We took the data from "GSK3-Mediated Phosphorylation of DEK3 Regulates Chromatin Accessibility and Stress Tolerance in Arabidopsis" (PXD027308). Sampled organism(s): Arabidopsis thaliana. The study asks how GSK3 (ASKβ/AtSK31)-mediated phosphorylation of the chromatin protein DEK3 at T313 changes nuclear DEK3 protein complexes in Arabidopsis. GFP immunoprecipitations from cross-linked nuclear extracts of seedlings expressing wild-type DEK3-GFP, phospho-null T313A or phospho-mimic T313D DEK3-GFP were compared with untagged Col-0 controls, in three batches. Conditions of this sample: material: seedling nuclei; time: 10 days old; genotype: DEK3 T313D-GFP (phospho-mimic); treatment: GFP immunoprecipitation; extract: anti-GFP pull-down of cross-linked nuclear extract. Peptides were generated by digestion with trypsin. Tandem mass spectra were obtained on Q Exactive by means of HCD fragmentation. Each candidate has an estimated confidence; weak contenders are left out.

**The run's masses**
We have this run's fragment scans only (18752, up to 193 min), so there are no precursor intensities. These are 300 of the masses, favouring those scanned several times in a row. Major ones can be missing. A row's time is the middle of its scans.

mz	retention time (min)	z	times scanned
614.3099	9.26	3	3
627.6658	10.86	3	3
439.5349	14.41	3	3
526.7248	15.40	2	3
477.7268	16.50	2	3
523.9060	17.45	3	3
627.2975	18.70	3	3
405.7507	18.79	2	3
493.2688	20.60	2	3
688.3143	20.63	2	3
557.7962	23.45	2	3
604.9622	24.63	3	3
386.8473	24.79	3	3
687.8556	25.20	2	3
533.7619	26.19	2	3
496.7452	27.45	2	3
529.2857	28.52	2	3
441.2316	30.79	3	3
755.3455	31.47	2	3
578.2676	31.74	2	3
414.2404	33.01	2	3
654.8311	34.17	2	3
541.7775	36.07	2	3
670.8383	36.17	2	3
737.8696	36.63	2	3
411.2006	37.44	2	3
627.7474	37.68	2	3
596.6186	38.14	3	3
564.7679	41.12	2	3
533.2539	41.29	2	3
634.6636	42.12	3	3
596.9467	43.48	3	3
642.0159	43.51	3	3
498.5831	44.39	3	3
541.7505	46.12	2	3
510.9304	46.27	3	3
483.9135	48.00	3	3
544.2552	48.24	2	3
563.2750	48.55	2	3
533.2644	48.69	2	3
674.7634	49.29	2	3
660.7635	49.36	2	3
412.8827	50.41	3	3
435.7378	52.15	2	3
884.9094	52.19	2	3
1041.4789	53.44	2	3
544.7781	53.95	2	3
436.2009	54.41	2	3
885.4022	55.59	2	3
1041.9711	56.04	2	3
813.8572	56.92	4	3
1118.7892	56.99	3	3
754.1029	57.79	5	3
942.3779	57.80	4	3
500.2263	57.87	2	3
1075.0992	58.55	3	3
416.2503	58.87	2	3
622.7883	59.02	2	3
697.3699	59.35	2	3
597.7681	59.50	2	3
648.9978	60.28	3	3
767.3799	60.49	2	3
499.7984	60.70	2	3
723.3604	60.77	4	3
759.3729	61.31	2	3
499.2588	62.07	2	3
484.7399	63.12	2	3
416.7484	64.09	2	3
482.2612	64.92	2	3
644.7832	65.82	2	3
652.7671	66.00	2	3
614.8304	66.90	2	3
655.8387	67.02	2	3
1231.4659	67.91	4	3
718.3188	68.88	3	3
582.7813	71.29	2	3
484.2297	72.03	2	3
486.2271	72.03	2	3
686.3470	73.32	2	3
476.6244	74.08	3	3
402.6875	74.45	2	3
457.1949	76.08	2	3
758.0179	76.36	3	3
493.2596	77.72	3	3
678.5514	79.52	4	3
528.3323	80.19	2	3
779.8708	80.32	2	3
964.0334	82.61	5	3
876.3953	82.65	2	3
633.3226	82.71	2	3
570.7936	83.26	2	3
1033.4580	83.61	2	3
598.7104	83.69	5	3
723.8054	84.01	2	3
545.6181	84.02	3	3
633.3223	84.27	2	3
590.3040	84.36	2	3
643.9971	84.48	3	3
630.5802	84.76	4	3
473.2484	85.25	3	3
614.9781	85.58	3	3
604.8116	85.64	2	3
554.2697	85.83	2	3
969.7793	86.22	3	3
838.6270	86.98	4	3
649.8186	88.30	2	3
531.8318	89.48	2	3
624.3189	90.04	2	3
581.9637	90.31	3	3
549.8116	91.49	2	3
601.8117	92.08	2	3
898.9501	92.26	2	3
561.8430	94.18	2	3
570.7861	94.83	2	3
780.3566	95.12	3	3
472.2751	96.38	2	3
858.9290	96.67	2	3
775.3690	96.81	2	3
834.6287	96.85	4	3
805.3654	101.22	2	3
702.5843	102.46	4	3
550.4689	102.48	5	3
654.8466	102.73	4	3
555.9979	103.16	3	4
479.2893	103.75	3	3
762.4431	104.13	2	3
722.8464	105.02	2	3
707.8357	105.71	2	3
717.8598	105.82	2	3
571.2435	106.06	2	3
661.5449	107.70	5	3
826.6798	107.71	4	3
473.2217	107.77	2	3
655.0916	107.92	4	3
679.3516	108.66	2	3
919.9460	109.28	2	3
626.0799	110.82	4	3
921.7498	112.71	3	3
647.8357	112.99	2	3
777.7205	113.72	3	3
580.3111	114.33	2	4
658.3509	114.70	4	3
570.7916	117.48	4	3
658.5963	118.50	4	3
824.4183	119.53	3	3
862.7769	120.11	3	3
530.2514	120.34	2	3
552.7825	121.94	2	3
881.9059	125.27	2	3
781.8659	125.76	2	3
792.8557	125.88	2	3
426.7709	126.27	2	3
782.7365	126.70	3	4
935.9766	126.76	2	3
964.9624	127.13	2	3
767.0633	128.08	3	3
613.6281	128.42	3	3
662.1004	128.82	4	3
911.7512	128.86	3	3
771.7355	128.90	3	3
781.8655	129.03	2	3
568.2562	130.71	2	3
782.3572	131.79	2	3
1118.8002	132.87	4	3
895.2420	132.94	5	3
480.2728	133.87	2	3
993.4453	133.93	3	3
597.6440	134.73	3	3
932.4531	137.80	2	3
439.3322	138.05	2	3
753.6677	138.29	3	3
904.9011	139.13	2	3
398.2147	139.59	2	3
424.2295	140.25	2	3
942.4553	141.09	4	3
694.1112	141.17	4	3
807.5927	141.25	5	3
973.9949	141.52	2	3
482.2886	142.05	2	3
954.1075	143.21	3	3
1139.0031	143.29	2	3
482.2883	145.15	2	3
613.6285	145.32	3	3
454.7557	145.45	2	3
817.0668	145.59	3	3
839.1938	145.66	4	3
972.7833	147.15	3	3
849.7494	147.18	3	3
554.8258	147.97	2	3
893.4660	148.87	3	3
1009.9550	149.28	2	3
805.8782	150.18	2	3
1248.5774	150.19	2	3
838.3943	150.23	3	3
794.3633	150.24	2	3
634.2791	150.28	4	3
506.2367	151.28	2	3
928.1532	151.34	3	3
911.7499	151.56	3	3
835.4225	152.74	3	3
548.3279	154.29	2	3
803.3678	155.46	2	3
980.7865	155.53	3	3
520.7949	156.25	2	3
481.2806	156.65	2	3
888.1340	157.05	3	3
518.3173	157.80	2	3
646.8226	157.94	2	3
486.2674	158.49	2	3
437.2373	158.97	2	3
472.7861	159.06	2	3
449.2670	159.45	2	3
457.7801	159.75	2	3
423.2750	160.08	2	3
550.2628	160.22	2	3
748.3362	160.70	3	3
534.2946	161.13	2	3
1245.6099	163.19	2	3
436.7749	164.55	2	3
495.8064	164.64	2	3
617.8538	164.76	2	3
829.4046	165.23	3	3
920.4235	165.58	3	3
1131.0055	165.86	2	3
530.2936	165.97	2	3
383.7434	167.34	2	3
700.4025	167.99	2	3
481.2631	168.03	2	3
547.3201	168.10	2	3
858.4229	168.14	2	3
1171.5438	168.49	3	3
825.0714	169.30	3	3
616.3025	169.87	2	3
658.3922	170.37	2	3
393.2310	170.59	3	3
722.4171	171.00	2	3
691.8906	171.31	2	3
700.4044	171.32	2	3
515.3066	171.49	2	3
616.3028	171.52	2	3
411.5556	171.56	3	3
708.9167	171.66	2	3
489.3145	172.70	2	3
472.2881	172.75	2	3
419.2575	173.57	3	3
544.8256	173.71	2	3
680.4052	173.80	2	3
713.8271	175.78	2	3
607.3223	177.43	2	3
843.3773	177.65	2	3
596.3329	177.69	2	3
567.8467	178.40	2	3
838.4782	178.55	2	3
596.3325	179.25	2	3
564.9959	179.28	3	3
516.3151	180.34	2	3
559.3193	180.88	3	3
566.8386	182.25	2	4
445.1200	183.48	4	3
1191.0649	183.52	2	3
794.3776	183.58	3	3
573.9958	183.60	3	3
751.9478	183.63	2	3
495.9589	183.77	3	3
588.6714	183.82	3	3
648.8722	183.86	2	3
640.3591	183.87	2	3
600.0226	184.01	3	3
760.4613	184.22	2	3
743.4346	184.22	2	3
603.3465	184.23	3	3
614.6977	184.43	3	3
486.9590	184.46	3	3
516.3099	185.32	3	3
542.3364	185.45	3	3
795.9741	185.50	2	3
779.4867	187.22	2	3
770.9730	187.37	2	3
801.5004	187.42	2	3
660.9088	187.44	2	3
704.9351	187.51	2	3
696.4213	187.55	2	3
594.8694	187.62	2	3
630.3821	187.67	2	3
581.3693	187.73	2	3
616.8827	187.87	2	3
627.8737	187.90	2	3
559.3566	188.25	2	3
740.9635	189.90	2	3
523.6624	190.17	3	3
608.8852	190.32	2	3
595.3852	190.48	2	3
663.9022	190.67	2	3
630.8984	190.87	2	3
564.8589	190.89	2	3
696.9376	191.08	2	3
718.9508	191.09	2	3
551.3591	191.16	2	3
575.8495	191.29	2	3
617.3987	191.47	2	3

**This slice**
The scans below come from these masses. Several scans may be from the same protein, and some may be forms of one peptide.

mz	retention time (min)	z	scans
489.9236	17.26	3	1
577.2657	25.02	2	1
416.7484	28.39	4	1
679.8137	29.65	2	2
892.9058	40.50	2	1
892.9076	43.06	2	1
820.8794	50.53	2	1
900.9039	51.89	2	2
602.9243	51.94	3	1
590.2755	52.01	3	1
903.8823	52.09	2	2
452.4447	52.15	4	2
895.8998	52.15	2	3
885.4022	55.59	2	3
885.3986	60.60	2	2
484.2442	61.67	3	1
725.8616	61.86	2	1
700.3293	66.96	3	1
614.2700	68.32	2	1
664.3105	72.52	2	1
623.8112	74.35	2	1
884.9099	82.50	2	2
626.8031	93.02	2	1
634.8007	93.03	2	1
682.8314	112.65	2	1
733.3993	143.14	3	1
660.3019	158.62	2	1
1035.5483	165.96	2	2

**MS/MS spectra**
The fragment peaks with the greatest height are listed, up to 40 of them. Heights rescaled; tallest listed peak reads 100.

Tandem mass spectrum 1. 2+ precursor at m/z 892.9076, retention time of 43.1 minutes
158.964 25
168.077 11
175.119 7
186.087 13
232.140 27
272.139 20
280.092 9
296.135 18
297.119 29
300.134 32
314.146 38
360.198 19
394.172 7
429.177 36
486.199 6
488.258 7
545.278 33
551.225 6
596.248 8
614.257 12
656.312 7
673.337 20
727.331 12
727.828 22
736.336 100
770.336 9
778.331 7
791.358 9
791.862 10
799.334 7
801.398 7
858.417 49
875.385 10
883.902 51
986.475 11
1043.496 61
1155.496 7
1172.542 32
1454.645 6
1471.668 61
Fragment assignments: 175.119: y1, 232.140: y2, 360.198: y3, 488.258: y4, 545.278: y5, 673.337: y6, 801.398: y7, 858.417: y8, 986.475: y9, 1043.496: y10, 1172.542: y11, 1471.668: y13, 736.336: y13 2+, 186.087: b2, 314.146: b3, 799.334: b7, 656.312: y6-NH3, 1454.645: y13-NH3, 727.331: y13-H2O 2+, 727.828: y13-NH3 2+, 791.358: y14-H2O 2+, 168.077: b2-H2O, 296.135: b3-H2O, 297.119: b3-NH3, 394.172: b4-NH3, 596.248: b5-NH3, 883.902: precursor-H2O 2+, 272.139: PW[Oxidation]-CO internal, 300.134: PW[Oxidation] internal, 429.177: PW[Oxidation]E internal, 486.199: PW[Oxidation]EG internal, 614.257: PW[Oxidation]EGQ internal, 791.862: y14-H2O 2+ 13C
Best hit: QGQPW[Oxidation]EGQGQQGQQGR
Certainty: 75%
Also possible: anything else (prob. 25%)

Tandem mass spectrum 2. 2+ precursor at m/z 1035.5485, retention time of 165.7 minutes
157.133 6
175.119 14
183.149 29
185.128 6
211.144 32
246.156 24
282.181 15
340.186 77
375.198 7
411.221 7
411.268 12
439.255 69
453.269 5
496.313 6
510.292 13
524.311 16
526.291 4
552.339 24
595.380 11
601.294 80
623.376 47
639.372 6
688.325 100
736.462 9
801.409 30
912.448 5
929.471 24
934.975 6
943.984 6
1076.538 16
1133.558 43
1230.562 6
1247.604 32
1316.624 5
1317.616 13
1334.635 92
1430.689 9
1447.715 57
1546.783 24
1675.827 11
Fragment assignments: 175.119: y1, 246.156: y2, 375.198: y3, 601.294: y5, 688.325: y6, 801.409: y7, 929.471: y8, 1076.538: y9, 1133.558: y10, 1247.604: y11, 1334.635: y12, 1447.715: y13, 1546.783: y14, 1675.827: y15, 185.128: b2, 282.181: b3, 524.311: b5, 623.376: b6, 736.462: b7, 912.448: y8-NH3, 1316.624: y12-H2O, 1317.616: y12-NH3, 1430.689: y13-NH3, 934.975: y17-NH3 2+, 157.133: a2, 496.313: a5, 595.380: a6, 183.149: LP-CO internal, 211.144: LP internal, 340.186: PLE internal, 439.255: PLEV internal, 453.269: LPLE internal, 552.339: PLEVI internal, 639.372: PLEVIS internal
Best hit: ALPLEVISNGFQISPEEAR
Certainty: 99%
Also possible: -

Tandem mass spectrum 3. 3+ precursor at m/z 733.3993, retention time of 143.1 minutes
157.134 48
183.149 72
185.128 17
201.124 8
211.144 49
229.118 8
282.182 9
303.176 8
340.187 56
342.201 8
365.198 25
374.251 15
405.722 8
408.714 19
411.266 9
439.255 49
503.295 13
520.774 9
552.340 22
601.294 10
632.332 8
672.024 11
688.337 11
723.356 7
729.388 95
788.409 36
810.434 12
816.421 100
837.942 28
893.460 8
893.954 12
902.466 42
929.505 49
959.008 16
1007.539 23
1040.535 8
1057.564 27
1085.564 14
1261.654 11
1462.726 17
Against scan 2, the neutral mass is about 128.09 Da heavier. Recurring here: that scan's b2 and b3. Moved by the same mass: that scan's y2 to 374.251 (y3 here), y3 to 503.295 (y4 here), y5 to 729.388 (y6 here), y6 to 816.421 (y7 here), y7 to 929.505 (y8 here).
Fragment assignments: 374.251: y3, 503.295: y4, 632.332: y5, 729.388: y6, 365.198: y6 2+, 816.421: y7, 408.714: y7 2+, 929.505: y8, 1057.564: y9, 1261.654: y11, 1462.726: y13, 788.409: y14 2+, 837.942: y15 2+, 902.466: y16 2+, 959.008: y17 2+, 1007.539: y18 2+, 672.024: y18 3+, 185.128: b2, 282.182: b3, 1040.535: y9-NH3, 520.774: y9-NH3 2+, 723.356: y13-NH3 2+, 893.460: y16-H2O 2+, 893.954: y16-NH3 2+, 157.134: a2, 183.149: LP-CO internal, 201.124: IS internal, 211.144: LP internal, 229.118: EV internal, 340.187: PLE internal, 342.201: LEV internal, 439.255: PLEV internal, 552.340: PLEVI internal
Best hit: ALPLEVISNGFQISPEEARK
Certainty: 99%
Also possible: -

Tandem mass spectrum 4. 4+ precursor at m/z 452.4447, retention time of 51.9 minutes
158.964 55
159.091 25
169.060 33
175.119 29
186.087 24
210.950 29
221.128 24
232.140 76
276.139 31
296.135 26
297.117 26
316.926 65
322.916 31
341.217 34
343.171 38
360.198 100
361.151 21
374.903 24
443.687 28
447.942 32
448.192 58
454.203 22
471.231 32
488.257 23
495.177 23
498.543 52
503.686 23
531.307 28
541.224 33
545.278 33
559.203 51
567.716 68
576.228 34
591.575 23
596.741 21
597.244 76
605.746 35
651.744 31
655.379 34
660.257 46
Fragment assignments: 175.119: y1, 232.140: y2, 360.198: y3, 488.257: y4, 545.278: y5, 605.746: y11 2+, 186.087: b2, 343.171: y3-NH3, 471.231: y4-NH3, 596.741: y11-H2O 2+, 169.060: b2-NH3, 296.135: b3-H2O, 297.117: b3-NH3, 447.942: precursor-H2O 4+, 448.192: precursor-NH3 4+, 159.091: imm. W
Best hit: QGQPWEGQGQQGQQGR + a calcium ion in place of two protons (+37.947 Da) (site open)
Certainty: 40%
Also possible: anything else (prob. 60%)

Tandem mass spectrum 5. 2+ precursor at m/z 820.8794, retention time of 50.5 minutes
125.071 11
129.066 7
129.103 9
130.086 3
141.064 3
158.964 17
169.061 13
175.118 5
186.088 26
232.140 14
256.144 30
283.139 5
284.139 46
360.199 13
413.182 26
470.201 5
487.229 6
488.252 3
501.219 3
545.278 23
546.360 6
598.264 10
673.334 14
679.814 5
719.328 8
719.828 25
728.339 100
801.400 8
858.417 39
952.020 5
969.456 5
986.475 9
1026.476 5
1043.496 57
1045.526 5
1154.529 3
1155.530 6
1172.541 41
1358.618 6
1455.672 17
Fragment assignments: 175.118: y1, 232.140: y2, 360.199: y3, 488.252: y4, 545.278: y5, 673.334: y6, 801.400: y7, 858.417: y8, 986.475: y9, 1043.496: y10, 1172.541: y11, 1358.618: y12, 679.814: y12 2+, 1455.672: y13, 728.339: y13 2+, 186.088: b2, 283.139: b3, 598.264: b5, 969.456: y9-NH3, 1026.476: y10-NH3, 1154.529: y11-H2O, 719.328: y13-H2O 2+, 719.828: y13-NH3 2+, 169.061: b2-NH3, 256.144: PW-CO internal, 284.139: PW internal, 413.182: PWE internal, 470.201: PWEG internal
Best hit: GQPWEGQGQQGQQGR
Certainty: 99%
Also possible: -

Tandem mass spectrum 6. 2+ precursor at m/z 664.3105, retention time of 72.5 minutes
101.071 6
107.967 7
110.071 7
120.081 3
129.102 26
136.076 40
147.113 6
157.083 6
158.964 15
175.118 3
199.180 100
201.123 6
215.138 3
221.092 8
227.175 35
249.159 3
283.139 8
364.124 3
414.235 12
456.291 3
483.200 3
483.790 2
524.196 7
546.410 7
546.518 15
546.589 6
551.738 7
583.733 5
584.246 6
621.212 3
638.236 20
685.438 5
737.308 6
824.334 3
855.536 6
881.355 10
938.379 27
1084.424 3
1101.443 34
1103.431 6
Fragment assignments: 147.113: y1, 524.196: y5, 638.236: y6, 737.308: y7, 824.334: y8, 881.355: y9, 938.379: y10, 1101.443: y11, 227.175: b2, 129.102: y1-H2O, 621.212: y6-NH3, 1084.424: y11-NH3, 199.180: a2, 221.092: YG internal, 136.076: imm. Y
Best hit: IIYGGSVNGGNC[+45.9877]K
Certainty: 90%
Also possible: -

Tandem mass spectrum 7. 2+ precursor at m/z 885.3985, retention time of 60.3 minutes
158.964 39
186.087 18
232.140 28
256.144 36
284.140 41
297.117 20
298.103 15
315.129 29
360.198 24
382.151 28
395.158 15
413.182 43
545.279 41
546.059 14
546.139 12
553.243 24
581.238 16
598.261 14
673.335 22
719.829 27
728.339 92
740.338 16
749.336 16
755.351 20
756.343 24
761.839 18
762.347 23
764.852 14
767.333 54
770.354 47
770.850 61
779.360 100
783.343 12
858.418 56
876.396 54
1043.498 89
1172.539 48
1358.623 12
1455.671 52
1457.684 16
Relative to scan 5, this peptide measures about 129.04 Da heavier. The peaks in common include that scan's y5, y6, y8, y10, y11, y12, y13 and y13 2+. Moved by the same mass: that scan's b2 to 315.129 (b3 here).
Fragment assignments: 232.140: y2, 360.198: y3, 545.279: y5, 673.335: y6, 858.418: y8, 1043.498: y10, 1172.539: y11, 1358.623: y12, 1455.671: y13, 728.339: y13 2+, 186.087: b2, 315.129: b3, 598.261: b5, 719.829: y13-NH3 2+, 297.117: b3-H2O, 298.103: b3-NH3, 395.158: b4-NH3, 581.238: b5-NH3, 876.396: precursor-H2O 2+, 256.144: PW-CO internal, 284.140: PW internal, 413.182: Q[Deamidated]PW internal
Best hit: QGQ[Deamidated]PWEGQGQQGQQGR
Certainty: 95%
Also possible: -

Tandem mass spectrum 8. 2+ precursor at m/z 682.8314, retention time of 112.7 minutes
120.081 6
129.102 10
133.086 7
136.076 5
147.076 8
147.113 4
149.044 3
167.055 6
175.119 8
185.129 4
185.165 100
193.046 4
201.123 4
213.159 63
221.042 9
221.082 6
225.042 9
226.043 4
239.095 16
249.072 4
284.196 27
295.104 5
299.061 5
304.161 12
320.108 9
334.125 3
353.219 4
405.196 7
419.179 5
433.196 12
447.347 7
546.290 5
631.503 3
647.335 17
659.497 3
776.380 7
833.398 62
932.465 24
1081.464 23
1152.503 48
Fragment assignments: 175.119: y1, 304.161: y2, 546.290: y4, 647.335: y5, 776.380: y6, 833.398: y7, 1081.464: y9, 1152.503: y10, 213.159: b2, 284.196: b3, 433.196: b4, 932.465: b9, 185.165: a2, 405.196: a4, 185.129: IA internal, 193.046: AC[+45.9877]-CO internal, 221.042: AC[+45.9877] internal, 249.072: C[+45.9877]V internal, 320.108: AC[+45.9877]V internal, 334.125: IAC[+45.9877] internal
Best hit: VIAC[+45.9877]VGETLEER
Certainty: 90%
Also possible: -

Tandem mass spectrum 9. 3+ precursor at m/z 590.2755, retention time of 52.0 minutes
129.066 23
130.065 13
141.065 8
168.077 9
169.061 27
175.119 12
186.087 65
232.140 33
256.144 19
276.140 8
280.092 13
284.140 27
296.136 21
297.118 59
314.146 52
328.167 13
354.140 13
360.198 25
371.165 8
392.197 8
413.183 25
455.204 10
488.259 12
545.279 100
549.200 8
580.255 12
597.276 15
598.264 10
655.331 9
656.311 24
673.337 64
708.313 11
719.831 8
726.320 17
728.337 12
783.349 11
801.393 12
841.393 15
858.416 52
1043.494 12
Against scan 7, the neutral mass is about 0.98 Da lighter. Shared peaks include that scan's b2, y2, y3, y5, y6, y8, y10 and y13 2+. Shifted by that mass: that scan's b3 to 314.146, b5 to 597.276.
Fragment assignments: 175.119: y1, 232.140: y2, 360.198: y3, 488.259: y4, 545.279: y5, 673.337: y6, 801.393: y7, 858.416: y8, 1043.494: y10, 728.337: y13 2+, 186.087: b2, 314.146: b3, 597.276: b5, 726.320: b6, 656.311: y6-NH3, 841.393: y8-NH3, 719.831: y13-NH3 2+, 168.077: b2-H2O, 169.061: b2-NH3, 296.136: b3-H2O, 297.118: b3-NH3, 580.255: b5-NH3, 708.313: b6-H2O, 256.144: PW-CO internal, 284.140: PW internal, 371.165: GQGQ internal, 413.183: PWE internal, 598.264: PWEGQ internal
Best hit: QGQPWEGQGQQGQQGR
Certainty: 99%
Also possible: -

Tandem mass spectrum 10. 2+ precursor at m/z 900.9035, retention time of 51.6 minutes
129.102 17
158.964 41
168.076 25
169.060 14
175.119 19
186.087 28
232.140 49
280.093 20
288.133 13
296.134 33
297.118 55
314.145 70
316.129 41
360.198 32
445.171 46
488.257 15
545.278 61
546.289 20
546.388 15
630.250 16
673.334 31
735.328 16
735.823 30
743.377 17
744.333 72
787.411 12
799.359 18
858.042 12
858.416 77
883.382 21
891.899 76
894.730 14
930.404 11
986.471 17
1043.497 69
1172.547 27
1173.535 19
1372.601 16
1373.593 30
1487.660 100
Relative to scan 9, this peptide measures about 31.99 Da heavier. Recurring here: that scan's y1, y2, y3, y4, y5, y6, y8 and y10. Shifted by that mass, divided by the ion's charge: that scan's y13 2+ to 744.333.
Fragment assignments: 175.119: y1, 232.140: y2, 360.198: y3, 488.257: y4, 545.278: y5, 673.334: y6, 858.416: y8, 986.471: y9, 1043.497: y10, 1172.547: y11, 1487.660: y13, 744.333: y13 2+, 186.087: b2, 314.145: b3, 1372.601: y12-H2O, 1373.593: y12-NH3, 735.328: y13-H2O 2+, 735.823: y13-NH3 2+, 799.359: y14-H2O 2+, 168.076: b2-H2O, 169.060: b2-NH3, 296.134: b3-H2O, 297.118: b3-NH3, 891.899: precursor-H2O 2+, 288.133: PW[Dioxidation]-CO internal, 316.129: PW[Dioxidation] internal, 445.171: PW[Dioxidation]E internal, 630.250: PW[Dioxidation]EGQ internal
Best hit: QGQPW[Dioxidation]EGQGQQGQQGR
Certainty: 90%
Also possible: -

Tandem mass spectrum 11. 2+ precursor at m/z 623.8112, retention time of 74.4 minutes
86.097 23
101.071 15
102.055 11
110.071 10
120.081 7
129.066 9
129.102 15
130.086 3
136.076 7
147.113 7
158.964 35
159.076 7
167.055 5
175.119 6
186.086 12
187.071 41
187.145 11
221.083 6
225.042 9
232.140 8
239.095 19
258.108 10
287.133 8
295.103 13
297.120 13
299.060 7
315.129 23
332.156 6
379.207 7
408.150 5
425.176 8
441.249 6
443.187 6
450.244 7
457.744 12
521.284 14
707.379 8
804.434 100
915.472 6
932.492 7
Fragment assignments: 175.119: y1, 232.140: y2, 379.207: y3, 450.244: y4, 521.284: y5, 707.379: y7, 804.434: y8, 932.492: y9, 129.066: b2, 186.086: b3, 315.129: b4, 443.187: b5, 915.472: y9-NH3, 457.744: y9-H2O 2+, 297.120: b4-H2O, 425.176: b5-H2O, 101.071: a2, 287.133: a4, 159.076: GE-CO internal, 187.071: GE internal, 258.108: EQ internal, 102.055: imm. E, 120.081: imm. F
Best hit: GAGEQPSVAAFGR
Certainty: 99%
Also possible: -

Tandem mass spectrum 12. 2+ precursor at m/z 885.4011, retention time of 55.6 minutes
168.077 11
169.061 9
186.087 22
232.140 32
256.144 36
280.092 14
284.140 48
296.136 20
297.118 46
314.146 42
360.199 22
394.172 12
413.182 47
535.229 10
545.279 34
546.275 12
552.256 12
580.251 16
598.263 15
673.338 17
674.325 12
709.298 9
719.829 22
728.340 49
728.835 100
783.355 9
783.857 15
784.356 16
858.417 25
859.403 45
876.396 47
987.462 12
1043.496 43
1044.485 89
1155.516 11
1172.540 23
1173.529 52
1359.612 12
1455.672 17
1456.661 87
Same precursor as scan 7, but 5 min earlier. A modification may sit on another residue here, which would move the fragments between the two sites. Shared peaks include that scan's b2, y2, y3, y5 and y6.
Fragment assignments: 232.140: y2, 360.199: y3, 545.279: y5, 673.338: y6, 859.403: y8, 987.462: y9, 1044.485: y10, 1173.529: y11, 1359.612: y12, 1456.661: y13, 728.835: y13 2+, 186.087: b2, 314.146: b3, 1155.516: y11-H2O, 719.829: y13-H2O 2+, 783.857: y14-H2O 2+, 784.356: y14-NH3 2+, 168.077: b2-H2O, 169.061: b2-NH3, 296.136: b3-H2O, 297.118: b3-NH3, 394.172: b4-NH3, 580.251: b5-NH3, 709.298: b6-NH3, 876.396: precursor-H2O 2+, 256.144: PW-CO internal, 284.140: PW internal, 413.182: PWE internal, 598.263: PWEGQ internal
Best hit: QGQPWEGQGQ[Deamidated]QGQQGR
Certainty: 50%
Also possible: QGQPWEGQGQQ[Deamidated]GQQGR (prob. 30%); QGQPWEGQ[Deamidated]GQQGQQGR (prob. 15%)
Same sequence; the site is what is uncertain.

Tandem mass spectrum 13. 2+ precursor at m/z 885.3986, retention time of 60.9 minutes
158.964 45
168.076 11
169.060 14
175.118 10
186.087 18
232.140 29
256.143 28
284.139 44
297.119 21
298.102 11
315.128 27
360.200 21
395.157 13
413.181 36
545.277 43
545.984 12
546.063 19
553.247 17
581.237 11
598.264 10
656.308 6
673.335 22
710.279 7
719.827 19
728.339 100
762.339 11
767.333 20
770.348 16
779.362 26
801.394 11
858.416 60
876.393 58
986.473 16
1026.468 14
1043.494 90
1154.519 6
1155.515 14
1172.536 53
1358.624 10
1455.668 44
Same precursor as scan 7. Recurring here: scan 7's y5, y6, y8, y10, y11, y12, y13 and y13 2+.
Fragment assignments: 175.118: y1, 232.140: y2, 360.200: y3, 545.277: y5, 673.335: y6, 801.394: y7, 858.416: y8, 986.473: y9, 1043.494: y10, 1172.536: y11, 1358.624: y12, 1455.668: y13, 728.339: y13 2+, 186.087: b2, 315.128: b3, 598.264: b5, 656.308: y6-NH3, 1026.468: y10-NH3, 1154.519: y11-H2O, 1155.515: y11-NH3, 719.827: y13-NH3 2+, 168.076: b2-H2O, 169.060: b2-NH3, 297.119: b3-H2O, 298.102: b3-NH3, 395.157: b4-NH3, 581.237: b5-NH3, 710.279: b6-NH3, 876.393: precursor-H2O 2+, 256.143: PW-CO internal, 284.139: PW internal, 413.181: Q[Deamidated]PW internal
Best hit: QGQ[Deamidated]PWEGQGQQGQQGR
Certainty: 99%
Also possible: -

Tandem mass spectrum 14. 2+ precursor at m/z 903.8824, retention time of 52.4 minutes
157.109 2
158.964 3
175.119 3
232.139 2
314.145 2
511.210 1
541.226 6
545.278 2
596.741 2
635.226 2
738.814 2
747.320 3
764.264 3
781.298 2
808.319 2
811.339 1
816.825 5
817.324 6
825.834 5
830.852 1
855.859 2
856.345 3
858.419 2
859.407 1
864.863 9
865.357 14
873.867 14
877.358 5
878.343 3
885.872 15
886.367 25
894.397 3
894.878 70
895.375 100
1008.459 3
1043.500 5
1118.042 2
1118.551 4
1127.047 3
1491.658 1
Fragment assignments: 175.119: y1, 232.139: y2, 545.278: y5, 858.419: y8, 1043.500: y10, 747.320: y13 2+, 811.339: y14 2+, 314.145: b3, 764.264: b6, 157.109: y1-H2O, 596.741: y11-H2O 2+, 830.852: y15-H2O 2+, 894.878: precursor-H2O 2+, 895.375: precursor-NH3 2+
Best hit: QGQPWEGQGQQGQQGR + a calcium ion in place of two protons (+37.947 Da) (site open)
Certainty: 40%
Also possible: anything else (prob. 60%)

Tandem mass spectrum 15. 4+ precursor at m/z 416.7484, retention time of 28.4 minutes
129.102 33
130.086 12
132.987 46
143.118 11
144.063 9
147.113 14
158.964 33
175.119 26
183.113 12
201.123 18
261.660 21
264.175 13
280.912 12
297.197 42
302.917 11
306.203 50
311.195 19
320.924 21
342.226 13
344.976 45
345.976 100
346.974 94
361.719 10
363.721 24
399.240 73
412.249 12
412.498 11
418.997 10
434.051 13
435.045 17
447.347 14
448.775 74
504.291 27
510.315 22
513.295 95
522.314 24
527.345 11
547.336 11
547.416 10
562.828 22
Fragment assignments: 175.119: y1, 527.345: y4, 264.175: y4 2+, 363.721: y6 2+, 399.240: y7 2+, 448.775: y8 2+, 513.295: y9 2+, 562.828: y10 2+, 342.226: b3, 510.315: y4-NH3, 504.291: y9-H2O 2+, 522.314: b5-H2O, 261.660: b5-H2O 2+, 311.195: b6-H2O 2+, 412.249: precursor-H2O 4+, 412.498: precursor-NH3 4+, 183.113: TV-H2O internal, 201.123: TV internal
Best hit: GRKPTVEVAAQPVRR
Certainty: 99%
Also possible: -

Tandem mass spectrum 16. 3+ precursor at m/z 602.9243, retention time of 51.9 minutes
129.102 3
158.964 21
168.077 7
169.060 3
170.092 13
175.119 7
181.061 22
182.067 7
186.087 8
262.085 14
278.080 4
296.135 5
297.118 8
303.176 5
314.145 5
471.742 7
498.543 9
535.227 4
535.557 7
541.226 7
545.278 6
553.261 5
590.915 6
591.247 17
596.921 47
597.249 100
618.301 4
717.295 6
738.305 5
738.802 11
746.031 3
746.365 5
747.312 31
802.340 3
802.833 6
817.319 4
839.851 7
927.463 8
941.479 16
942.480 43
Fragment assignments: 175.119: y1, 545.278: y5, 747.312: y13 2+, 498.543: y13 3+, 541.226: y14 3+, 839.851: y15 2+, 186.087: b2, 314.145: b3, 738.305: y13-H2O 2+, 738.802: y13-NH3 2+, 802.340: y14-H2O 2+, 802.833: y14-NH3 2+, 168.077: b2-H2O, 169.060: b2-NH3, 296.135: b3-H2O, 297.118: b3-NH3, 596.921: precursor-H2O 3+, 597.249: precursor-NH3 3+
Best hit: QGQPWEGQGQQGQQGR plus a calcium ion in place of two protons (+37.947 Da), site not determined
Certainty: 40%
Also possible: anything else (prob. 60%)

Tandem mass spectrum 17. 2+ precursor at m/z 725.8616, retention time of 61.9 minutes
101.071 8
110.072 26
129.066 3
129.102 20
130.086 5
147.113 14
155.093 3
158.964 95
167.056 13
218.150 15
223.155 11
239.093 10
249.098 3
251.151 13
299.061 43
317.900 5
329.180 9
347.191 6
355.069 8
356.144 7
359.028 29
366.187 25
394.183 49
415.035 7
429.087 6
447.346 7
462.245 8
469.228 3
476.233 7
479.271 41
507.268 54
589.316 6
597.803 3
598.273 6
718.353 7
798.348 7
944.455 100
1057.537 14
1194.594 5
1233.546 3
Fragment assignments: 147.113: y1, 218.150: y2, 347.191: y3, 476.233: y4, 589.316: y5, 718.353: y6, 944.455: y8, 1057.537: y9, 1194.594: y10, 597.803: y10 2+, 129.066: b2, 394.183: b4, 507.268: b5, 129.102: y1-H2O, 130.086: y1-NH3, 329.180: y3-H2O, 101.071: a2, 366.187: a4, 479.271: a5, 223.155: HI-CO internal, 251.151: HI internal, 356.144: PEE internal, 469.228: IPEE internal, 598.273: PEELE internal, 110.072: imm. H
Best hit: AGQHIPEELEEAK
Certainty: 99%
Also possible: -

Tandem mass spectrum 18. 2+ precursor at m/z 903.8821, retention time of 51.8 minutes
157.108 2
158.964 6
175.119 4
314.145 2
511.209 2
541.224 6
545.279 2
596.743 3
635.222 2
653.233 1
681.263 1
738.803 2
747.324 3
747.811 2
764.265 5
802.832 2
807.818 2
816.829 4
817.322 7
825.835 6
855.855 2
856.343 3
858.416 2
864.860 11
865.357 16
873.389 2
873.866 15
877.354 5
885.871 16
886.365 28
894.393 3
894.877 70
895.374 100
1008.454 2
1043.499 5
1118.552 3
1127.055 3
Fragment assignments: 175.119: y1, 545.279: y5, 858.416: y8, 1043.499: y10, 747.324: y13 2+, 314.145: b3, 764.265: b6, 157.108: y1-H2O, 596.743: y11-H2O 2+, 738.803: y13-NH3 2+, 802.832: y14-NH3 2+, 894.877: precursor-H2O 2+, 895.374: precursor-NH3 2+
Best hit: QGQPWEGQGQQGQQGR and a calcium ion in place of two protons (+37.947 Da), position not fixed by the fragments
Certainty: 40%
Also possible: anything else (prob. 60%)

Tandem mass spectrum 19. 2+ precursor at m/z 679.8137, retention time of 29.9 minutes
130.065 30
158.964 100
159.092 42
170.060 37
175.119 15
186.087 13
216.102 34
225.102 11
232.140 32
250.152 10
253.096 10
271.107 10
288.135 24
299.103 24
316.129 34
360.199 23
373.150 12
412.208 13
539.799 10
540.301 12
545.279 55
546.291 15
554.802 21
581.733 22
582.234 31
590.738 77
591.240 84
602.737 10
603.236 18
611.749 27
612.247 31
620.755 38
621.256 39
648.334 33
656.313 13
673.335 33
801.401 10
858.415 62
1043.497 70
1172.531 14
Relative to scan 5, this peptide measures about 282.13 Da lighter. Shared peaks include that scan's y2, y3, y5, y6, y7, y8, y10 and y11. Moved by the same mass: scan 5's b5 to 316.129 (b2 here).
Fragment assignments: 175.119: y1, 232.140: y2, 360.199: y3, 545.279: y5, 673.335: y6, 801.401: y7, 858.415: y8, 1043.497: y10, 1172.531: y11, 316.129: b2, 373.150: b3, 656.313: y6-NH3, 288.135: a2, 159.092: imm. W
Best hit: WEGQGQQGQQGR
Certainty: 99%
Also possible: -

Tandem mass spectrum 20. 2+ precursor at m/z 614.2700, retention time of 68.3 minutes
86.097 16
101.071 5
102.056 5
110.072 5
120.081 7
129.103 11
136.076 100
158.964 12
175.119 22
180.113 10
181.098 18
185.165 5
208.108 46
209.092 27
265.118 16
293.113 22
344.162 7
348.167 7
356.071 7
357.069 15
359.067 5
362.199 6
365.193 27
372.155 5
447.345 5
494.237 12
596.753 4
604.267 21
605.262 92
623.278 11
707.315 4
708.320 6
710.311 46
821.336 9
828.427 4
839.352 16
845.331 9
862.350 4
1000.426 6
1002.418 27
Fragment assignments: 175.119: y1, 365.193: y2, 494.237: y3, 623.278: y4, 710.311: y5, 839.352: y6, 1002.418: y7, 605.262: b5, 348.167: y2-NH3, 821.336: y6-H2O, 208.108: b2-H2O, 209.092: b2-NH3, 372.155: b3-NH3, 845.331: b7-H2O, 101.071: a1, 265.118: YE-CO internal, 293.113: YE internal, 102.056: imm. E, 136.076: imm. Y
Best hit: QPYESEEW[Trp->Kynurenin]R
Certainty: 90%
Also possible: -

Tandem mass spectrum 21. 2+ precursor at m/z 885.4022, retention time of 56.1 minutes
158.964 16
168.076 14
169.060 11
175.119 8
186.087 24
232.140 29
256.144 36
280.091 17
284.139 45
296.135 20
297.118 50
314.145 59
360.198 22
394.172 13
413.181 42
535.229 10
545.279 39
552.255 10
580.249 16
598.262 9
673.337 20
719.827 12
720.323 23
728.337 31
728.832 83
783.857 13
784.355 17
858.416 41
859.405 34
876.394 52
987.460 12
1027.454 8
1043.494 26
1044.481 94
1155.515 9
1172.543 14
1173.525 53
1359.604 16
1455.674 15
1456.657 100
Same precursor as scan 13, but 5 min earlier. A modification may sit on another residue here, which would move the fragments between the two sites. Shared peaks include scan 13's b2, y1, y2, y3, y5, y6 and y8.
Fragment assignments: 175.119: y1, 232.140: y2, 360.198: y3, 545.279: y5, 673.337: y6, 858.416: y8, 987.460: y9, 1044.481: y10, 1173.525: y11, 1359.604: y12, 1456.657: y13, 728.832: y13 2+, 186.087: b2, 314.145: b3, 1027.454: y10-NH3, 1155.515: y11-H2O, 719.827: y13-H2O 2+, 720.323: y13-NH3 2+, 783.857: y14-H2O 2+, 168.076: b2-H2O, 169.060: b2-NH3, 296.135: b3-H2O, 297.118: b3-NH3, 394.172: b4-NH3, 580.249: b5-NH3, 876.394: precursor-H2O 2+, 256.144: PW-CO internal, 284.139: PW internal, 413.181: PWE internal, 784.355: y14-H2O 2+ 13C
Best hit: QGQPWEGQ[Deamidated]GQQGQQGR
Certainty: 80%
Also possible: QGQPWEGQGQ[Deamidated]QGQQGR (prob. 20%)
Same sequence; the site is what is uncertain.

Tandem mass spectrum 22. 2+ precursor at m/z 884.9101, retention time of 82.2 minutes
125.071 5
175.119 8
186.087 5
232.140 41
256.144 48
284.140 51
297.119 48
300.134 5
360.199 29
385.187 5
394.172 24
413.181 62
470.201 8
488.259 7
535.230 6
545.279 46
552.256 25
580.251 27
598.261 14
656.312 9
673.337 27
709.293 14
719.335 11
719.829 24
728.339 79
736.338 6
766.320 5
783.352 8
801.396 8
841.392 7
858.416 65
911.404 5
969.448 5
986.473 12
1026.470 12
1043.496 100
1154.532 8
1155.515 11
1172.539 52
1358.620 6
Same neutral mass as scan 9, at another charge, but 30 min later. Recurring here: scan 9's y3, y4, y5, y6, y7, y8, y10 and y13 2+.
Fragment assignments: 175.119: y1, 232.140: y2, 360.199: y3, 488.259: y4, 545.279: y5, 673.337: y6, 801.396: y7, 858.416: y8, 986.473: y9, 1043.496: y10, 1172.539: y11, 1358.620: y12, 728.339: y13 2+, 186.087: b2, 911.404: b8, 656.312: y6-NH3, 841.392: y8-NH3, 969.448: y9-NH3, 1026.470: y10-NH3, 1154.532: y11-H2O, 1155.515: y11-NH3, 719.335: y13-H2O 2+, 719.829: y13-NH3 2+, 297.119: b3-NH3, 394.172: b4-NH3, 580.251: b5-NH3, 709.293: b6-NH3, 766.320: b7-NH3, 256.144: PW-CO internal, 284.140: PW internal, 413.181: PWE internal, 470.201: PWEG internal, 598.261: PWEGQ internal
Best hit: QGQPWEGQGQQGQQGR
Certainty: 99%
Also possible: -

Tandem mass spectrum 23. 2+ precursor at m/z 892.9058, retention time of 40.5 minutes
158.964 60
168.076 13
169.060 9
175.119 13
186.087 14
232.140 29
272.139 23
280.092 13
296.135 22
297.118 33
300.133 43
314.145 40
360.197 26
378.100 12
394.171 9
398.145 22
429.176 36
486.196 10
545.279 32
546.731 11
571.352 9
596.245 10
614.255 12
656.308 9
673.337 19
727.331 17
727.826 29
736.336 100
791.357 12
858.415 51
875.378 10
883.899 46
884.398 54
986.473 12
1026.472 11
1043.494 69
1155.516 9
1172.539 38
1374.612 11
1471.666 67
Relative to scan 22, the neutral mass is about 15.99 Da heavier. Shared peaks include that scan's y2, y3, y5, y6, y8, y9, y10 and y11. Moved by the same mass, divided by the ion's charge: that scan's y12 to 1374.612, y13 2+ to 736.336.
Fragment assignments: 175.119: y1, 232.140: y2, 360.197: y3, 545.279: y5, 673.337: y6, 858.415: y8, 986.473: y9, 1043.494: y10, 1172.539: y11, 1374.612: y12, 1471.666: y13, 736.336: y13 2+, 186.087: b2, 314.145: b3, 656.308: y6-NH3, 1026.472: y10-NH3, 1155.516: y11-NH3, 727.331: y13-H2O 2+, 727.826: y13-NH3 2+, 791.357: y14-H2O 2+, 168.076: b2-H2O, 169.060: b2-NH3, 296.135: b3-H2O, 297.118: b3-NH3, 394.171: b4-NH3, 596.245: b5-NH3, 883.899: precursor-H2O 2+, 884.398: precursor-NH3 2+, 272.139: PW[Oxidation]-CO internal, 300.133: PW[Oxidation] internal, 429.176: PW[Oxidation]E internal, 486.196: PW[Oxidation]EG internal, 614.255: PW[Oxidation]EGQ internal
Best hit: QGQPW[Oxidation]EGQGQQGQQGR
Certainty: 90%
Also possible: -

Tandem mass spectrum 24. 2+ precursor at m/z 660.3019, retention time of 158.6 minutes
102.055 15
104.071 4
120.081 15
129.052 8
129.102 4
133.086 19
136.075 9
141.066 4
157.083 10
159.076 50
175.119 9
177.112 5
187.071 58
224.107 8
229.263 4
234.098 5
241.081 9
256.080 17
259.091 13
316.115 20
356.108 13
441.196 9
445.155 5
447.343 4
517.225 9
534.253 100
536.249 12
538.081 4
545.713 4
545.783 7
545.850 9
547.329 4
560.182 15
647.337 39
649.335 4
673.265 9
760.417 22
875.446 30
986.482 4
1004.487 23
Fragment assignments: 175.119: y1, 534.253: y4, 647.337: y5, 760.417: y6, 875.446: y7, 1004.487: y8, 187.071: b2, 316.115: b3, 445.155: b4, 560.182: b5, 673.265: b6, 517.225: y4-NH3, 986.482: y8-H2O, 159.076: a2, 241.081: EE-H2O internal, 259.091: EE internal, 102.055: imm. E
Best hit: DAEEDIIPIC[+45.9877]R
Certainty: 90%
Also possible: -

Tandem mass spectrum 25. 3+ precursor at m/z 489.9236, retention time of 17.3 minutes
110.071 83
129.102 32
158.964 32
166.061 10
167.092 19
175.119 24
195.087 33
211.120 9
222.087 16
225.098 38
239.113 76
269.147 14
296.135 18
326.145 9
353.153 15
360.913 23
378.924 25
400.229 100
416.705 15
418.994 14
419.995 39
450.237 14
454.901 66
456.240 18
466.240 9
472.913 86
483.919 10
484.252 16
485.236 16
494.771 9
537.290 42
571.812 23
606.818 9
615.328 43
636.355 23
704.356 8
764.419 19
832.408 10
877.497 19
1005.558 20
Fragment assignments: 175.119: y1, 400.229: y3, 537.290: y4, 269.147: y4 2+, 636.355: y5, 764.419: y6, 877.497: y7, 1005.558: y8, 571.812: y9 2+, 615.328: y10 2+, 456.240: y11 3+, 239.113: b2, 326.145: b3, 296.135: b5 2+, 832.408: b7, 416.705: b7 2+, 466.240: b8 2+, 494.771: y8-NH3 2+, 606.818: y10-NH3 2+, 211.120: a2, 483.919: precursor-H2O 3+, 484.252: precursor-NH3 3+, 225.098: HS internal, 110.071: imm. H
Best hit: THSHQLQVHPQR
Certainty: 99%
Also possible: -

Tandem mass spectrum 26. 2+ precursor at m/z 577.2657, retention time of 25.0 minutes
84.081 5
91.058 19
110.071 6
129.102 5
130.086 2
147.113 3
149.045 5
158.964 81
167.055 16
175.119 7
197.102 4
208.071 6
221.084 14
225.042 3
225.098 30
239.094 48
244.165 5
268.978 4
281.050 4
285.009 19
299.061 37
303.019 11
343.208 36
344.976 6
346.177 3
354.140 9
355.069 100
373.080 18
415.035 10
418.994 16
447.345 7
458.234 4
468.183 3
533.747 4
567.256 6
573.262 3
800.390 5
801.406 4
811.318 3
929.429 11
Fragment assignments: 175.119: y1, 343.208: y3, 458.234: y4, 573.262: y5, 800.390: y7, 929.429: y8, 533.747: y9 2+, 225.098: b2, 354.140: b3, 468.183: b4, 811.318: b7, 197.102: a2, 110.071: imm. H
Best hit: SHENIDDPAR
Certainty: 99%
Also possible: -

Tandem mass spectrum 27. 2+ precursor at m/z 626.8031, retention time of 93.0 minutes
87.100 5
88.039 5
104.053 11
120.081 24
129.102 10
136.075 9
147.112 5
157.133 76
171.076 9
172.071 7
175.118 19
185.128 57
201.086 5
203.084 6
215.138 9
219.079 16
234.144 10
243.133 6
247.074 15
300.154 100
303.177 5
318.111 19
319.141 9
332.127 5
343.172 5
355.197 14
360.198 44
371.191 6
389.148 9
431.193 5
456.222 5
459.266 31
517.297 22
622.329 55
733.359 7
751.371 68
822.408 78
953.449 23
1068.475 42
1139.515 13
Fragment assignments: 175.118: y1, 303.177: y2, 360.198: y3, 459.266: y4, 622.329: y5, 751.371: y6, 822.408: y7, 953.449: y8, 1068.475: y9, 1139.515: y10, 185.128: b2, 300.154: b3, 431.193: b4, 343.172: y3-NH3, 733.359: y6-H2O, 157.133: a2, 201.086: AE internal, 203.084: MA internal, 219.079: DM-CO internal, 247.074: DM internal, 318.111: ADM internal, 332.127: MAE internal, 389.148: ADMA internal, 88.039: imm. D, 104.053: imm. M, 136.075: imm. Y
Best hit: LADMAEYVGQR
Certainty: 99%
Also possible: -

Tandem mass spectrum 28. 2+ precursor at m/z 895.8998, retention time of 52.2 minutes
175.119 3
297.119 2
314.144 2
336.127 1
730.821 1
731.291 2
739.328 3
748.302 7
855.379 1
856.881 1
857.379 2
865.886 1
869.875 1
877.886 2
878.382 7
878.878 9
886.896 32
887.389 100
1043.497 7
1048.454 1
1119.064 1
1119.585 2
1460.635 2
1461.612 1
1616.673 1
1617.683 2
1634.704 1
Fragment assignments: 175.119: y1, 1043.497: y10, 739.328: y13 2+, 314.144: b3, 748.302: b6, 1616.673: b15, 1460.635: y13-NH3, 730.821: y13-NH3 2+, 297.119: b3-NH3, 886.896: precursor-H2O 2+, 887.389: precursor-NH3 2+, 1617.683: b15 13C
Best hit: QGQPWEGQGQQGQQGR plus a sodium ion in place of a proton (+21.982 Da), site not determined
Certainty: 40%
Also possible: anything else (prob. 60%)

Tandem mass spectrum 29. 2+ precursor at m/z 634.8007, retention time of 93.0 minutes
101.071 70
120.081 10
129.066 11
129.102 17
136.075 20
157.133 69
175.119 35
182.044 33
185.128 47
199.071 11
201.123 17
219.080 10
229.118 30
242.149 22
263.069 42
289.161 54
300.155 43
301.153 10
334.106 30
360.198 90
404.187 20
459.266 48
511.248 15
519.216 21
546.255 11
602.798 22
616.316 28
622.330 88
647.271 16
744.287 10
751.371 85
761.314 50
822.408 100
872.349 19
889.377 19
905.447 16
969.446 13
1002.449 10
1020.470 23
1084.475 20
Relative to scan 27, the neutral mass is about 16.00 Da heavier. The peaks in common include that scan's b2, b3, y1, y3, y4, y5, y6 and y7. Shifted by that mass: that scan's y8 to 969.446, y9 to 1084.475.
Fragment assignments: 175.119: y1, 360.198: y3, 459.266: y4, 622.330: y5, 751.371: y6, 822.408: y7, 969.446: y8, 1084.475: y9, 185.128: b2, 300.155: b3, 647.271: b6, 905.447: y8-CH4SO, 1020.470: y9-CH4SO, 157.133: a2, 602.798: precursor-CH4SO 2+, 219.080: M[Oxidation]A internal, 263.069: DM[Oxidation] internal, 334.106: ADM[Oxidation] internal, 101.071: imm. Q, 136.075: imm. Y
Best hit: LADM[Oxidation]AEYVGQR
Certainty: 99%
Also possible: -
Likely co-fragmented peptide: IDLQTAQQLQNQDDNR, 3+, precursor 633.98. Ions: 229.118: b2, 289.161: y2, 404.187: y3, 519.216: y4, 761.314: y6, 889.377: y7

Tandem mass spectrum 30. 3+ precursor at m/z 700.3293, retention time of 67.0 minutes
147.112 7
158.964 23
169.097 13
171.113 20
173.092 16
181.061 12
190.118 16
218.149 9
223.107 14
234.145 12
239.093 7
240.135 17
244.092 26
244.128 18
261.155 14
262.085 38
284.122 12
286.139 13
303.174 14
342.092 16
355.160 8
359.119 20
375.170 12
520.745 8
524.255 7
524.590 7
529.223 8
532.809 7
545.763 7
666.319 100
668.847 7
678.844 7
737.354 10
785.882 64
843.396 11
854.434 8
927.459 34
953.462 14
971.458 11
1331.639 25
Fragment assignments: 147.112: y1, 234.145: y2, 953.462: y9, 545.763: y10 2+, 1331.639: y13, 666.319: y13 2+, 737.354: y15 2+, 785.882: y16 2+, 843.396: y17 2+, 171.113: b2, 286.139: b3, 529.223: b5, 173.092: y3-NH3 2+, 355.160: y6-NH3 2+, 169.097: PA internal, 240.135: PAA internal, 244.092: DQ internal, 284.122: DPA internal, 359.119: DQD internal
Best hit: GLDQDPAAPGSHGGLSNYQSK
Certainty: 99%
Also possible: -

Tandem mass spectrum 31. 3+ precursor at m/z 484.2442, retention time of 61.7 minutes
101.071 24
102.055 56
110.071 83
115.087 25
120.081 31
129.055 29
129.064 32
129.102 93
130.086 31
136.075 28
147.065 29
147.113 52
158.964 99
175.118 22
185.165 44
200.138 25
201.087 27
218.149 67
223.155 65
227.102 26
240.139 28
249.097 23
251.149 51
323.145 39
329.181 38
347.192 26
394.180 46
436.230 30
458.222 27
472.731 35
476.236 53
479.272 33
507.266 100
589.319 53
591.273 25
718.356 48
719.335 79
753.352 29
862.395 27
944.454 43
Same neutral mass as scan 17, in a different charge state and at about the same time. Shared peaks include scan 17's b5, y1, y2, y3, y4, y5, y6 and y8.
Fragment assignments: 147.113: y1, 218.149: y2, 347.192: y3, 476.236: y4, 589.319: y5, 718.356: y6, 944.454: y8, 472.731: y8 2+, 129.064: b2, 394.180: b4, 507.266: b5, 862.395: b8, 129.102: y1-H2O, 130.086: y1-NH3, 200.138: y2-H2O, 329.181: y3-H2O, 458.222: y4-H2O, 101.071: a2, 479.272: a5, 201.087: EA internal, 223.155: HI-CO internal, 227.102: PE internal, 251.149: HI internal, 323.145: GQH internal, 436.230: GQHI internal, 102.055: imm. E, 110.071: imm. H
Best hit: AGQHIPEELEEAK
Certainty: 99%
Also possible: -

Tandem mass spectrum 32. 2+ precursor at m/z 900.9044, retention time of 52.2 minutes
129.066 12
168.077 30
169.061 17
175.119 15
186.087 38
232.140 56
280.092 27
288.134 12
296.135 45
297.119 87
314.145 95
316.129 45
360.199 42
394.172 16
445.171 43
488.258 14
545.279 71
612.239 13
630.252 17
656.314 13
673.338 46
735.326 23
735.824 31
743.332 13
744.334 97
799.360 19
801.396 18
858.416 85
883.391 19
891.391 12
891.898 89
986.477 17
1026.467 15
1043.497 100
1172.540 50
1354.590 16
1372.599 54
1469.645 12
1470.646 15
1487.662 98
The same precursor as scan 10. Shared peaks include that scan's y5, y6, y8, y9, y10, y11, y13 and y13 2+.
Fragment assignments: 175.119: y1, 232.140: y2, 360.199: y3, 488.258: y4, 545.279: y5, 673.338: y6, 801.396: y7, 858.416: y8, 986.477: y9, 1043.497: y10, 1172.540: y11, 1487.662: y13, 744.334: y13 2+, 186.087: b2, 314.145: b3, 656.314: y6-NH3, 1026.467: y10-NH3, 1372.599: y12-H2O, 1469.645: y13-H2O, 1470.646: y13-NH3, 735.326: y13-H2O 2+, 735.824: y13-NH3 2+, 799.360: y14-H2O 2+, 168.077: b2-H2O, 169.061: b2-NH3, 296.135: b3-H2O, 297.119: b3-NH3, 394.172: b4-NH3, 612.239: b5-NH3, 891.898: precursor-H2O 2+, 288.134: PW[Dioxidation]-CO internal, 316.129: PW[Dioxidation] internal, 445.171: PW[Dioxidation]E internal, 630.252: PW[Dioxidation]EGQ internal
Best hit: QGQPW[Dioxidation]EGQGQQGQQGR
Certainty: 90%
Also possible: -

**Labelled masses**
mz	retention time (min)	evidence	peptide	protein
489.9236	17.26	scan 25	THSHQLQVHPQR	At3g01570
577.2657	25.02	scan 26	SHENIDDPAR	CRC
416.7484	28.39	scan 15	GRKPTVEVAAQPVRR	At1g48610
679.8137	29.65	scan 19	WEGQGQQGQQGR	CRC
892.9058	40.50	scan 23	QGQPW[Oxidation]EGQGQQGQQGR	CRC
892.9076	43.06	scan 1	QGQPW[Oxidation]EGQGQQGQQGR (uncertain)	CRC, if the peptide is right
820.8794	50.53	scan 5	GQPWEGQGQQGQQGR	CRC
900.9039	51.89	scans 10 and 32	QGQPW[Dioxidation]EGQGQQGQQGR	CRC
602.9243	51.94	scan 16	QGQPWEGQGQQGQQGR, carrying a calcium ion in place of two protons (+37.947 Da) at an undetermined site (only a guess)	CRC, if the peptide is right
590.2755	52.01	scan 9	QGQPWEGQGQQGQQGR	CRC
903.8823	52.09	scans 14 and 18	QGQPWEGQGQQGQQGR and a calcium ion in place of two protons (+37.947 Da), position not fixed by the fragments (only a guess)	CRC, if the peptide is right
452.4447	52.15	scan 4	QGQPWEGQGQQGQQGR with a calcium ion in place of two protons (+37.947 Da) (unlocalised) (only a guess)	CRC, if the peptide is right
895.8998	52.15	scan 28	QGQPWEGQGQQGQQGR, carrying a sodium ion in place of a proton (+21.982 Da) at an undetermined site (only a guess)	CRC, if the peptide is right
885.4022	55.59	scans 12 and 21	QGQPWEGQ[Deamidated]GQQGQQGR (site uncertain)	CRC
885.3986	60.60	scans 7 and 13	QGQ[Deamidated]PWEGQGQQGQQGR	CRC
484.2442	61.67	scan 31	AGQHIPEELEEAK	At3g01570
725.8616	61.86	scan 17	AGQHIPEELEEAK	At3g01570
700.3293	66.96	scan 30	GLDQDPAAPGSHGGLSNYQSK	M7J2.50
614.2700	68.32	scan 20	QPYESEEW[Trp->Kynurenin]R	CRC
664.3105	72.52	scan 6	IIYGGSVNGGNC[+45.9877]K	CTIMC
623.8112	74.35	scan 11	GAGEQPSVAAFGR	M7J2.50
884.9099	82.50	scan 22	QGQPWEGQGQQGQQGR	CRC
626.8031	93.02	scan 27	LADMAEYVGQR	At3g01570
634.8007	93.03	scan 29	LADM[Oxidation]AEYVGQR	At3g01570
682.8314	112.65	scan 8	VIAC[+45.9877]VGETLEER	CTIMC
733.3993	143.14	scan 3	ALPLEVISNGFQISPEEARK	CRC
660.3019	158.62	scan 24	DAEEDIIPIC[+45.9877]R	AGD2
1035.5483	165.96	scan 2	ALPLEVISNGFQISPEEAR	CRC

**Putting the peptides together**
- Scans 2, 3, 5, 7, 9, 10, 12, 13, 19, 20, 21, 22, 23, 26 and 32: 7 peptides of 12S seed storage protein CRC (CRC, Q96318). These scans cover residues 139-154, 317-325, 344-353 and 477-496 of its 524 residues. Scans 1, 4, 14, 16, 18 and 28 may belong here too.
- Scans 6 and 8: 2 peptides of Triosephosphate isomerase, cytosolic (CTIMC, P48491). These scans cover residues 124-135 and 207-219 of its 254 residues.
- Scans 11 and 30: 2 peptides of Uncharacterized protein M7J2.50 (M7J2.50, O65604). These scans cover residues 198-218 and 282-294 of its 627 residues.
- Scans 17, 25, 27, 29 and 31: 3 peptides of Oleosin 5 (At3g01570, Q9SS98). These scans cover residues 6-17, 117-129 and 132-142 of its 183 residues.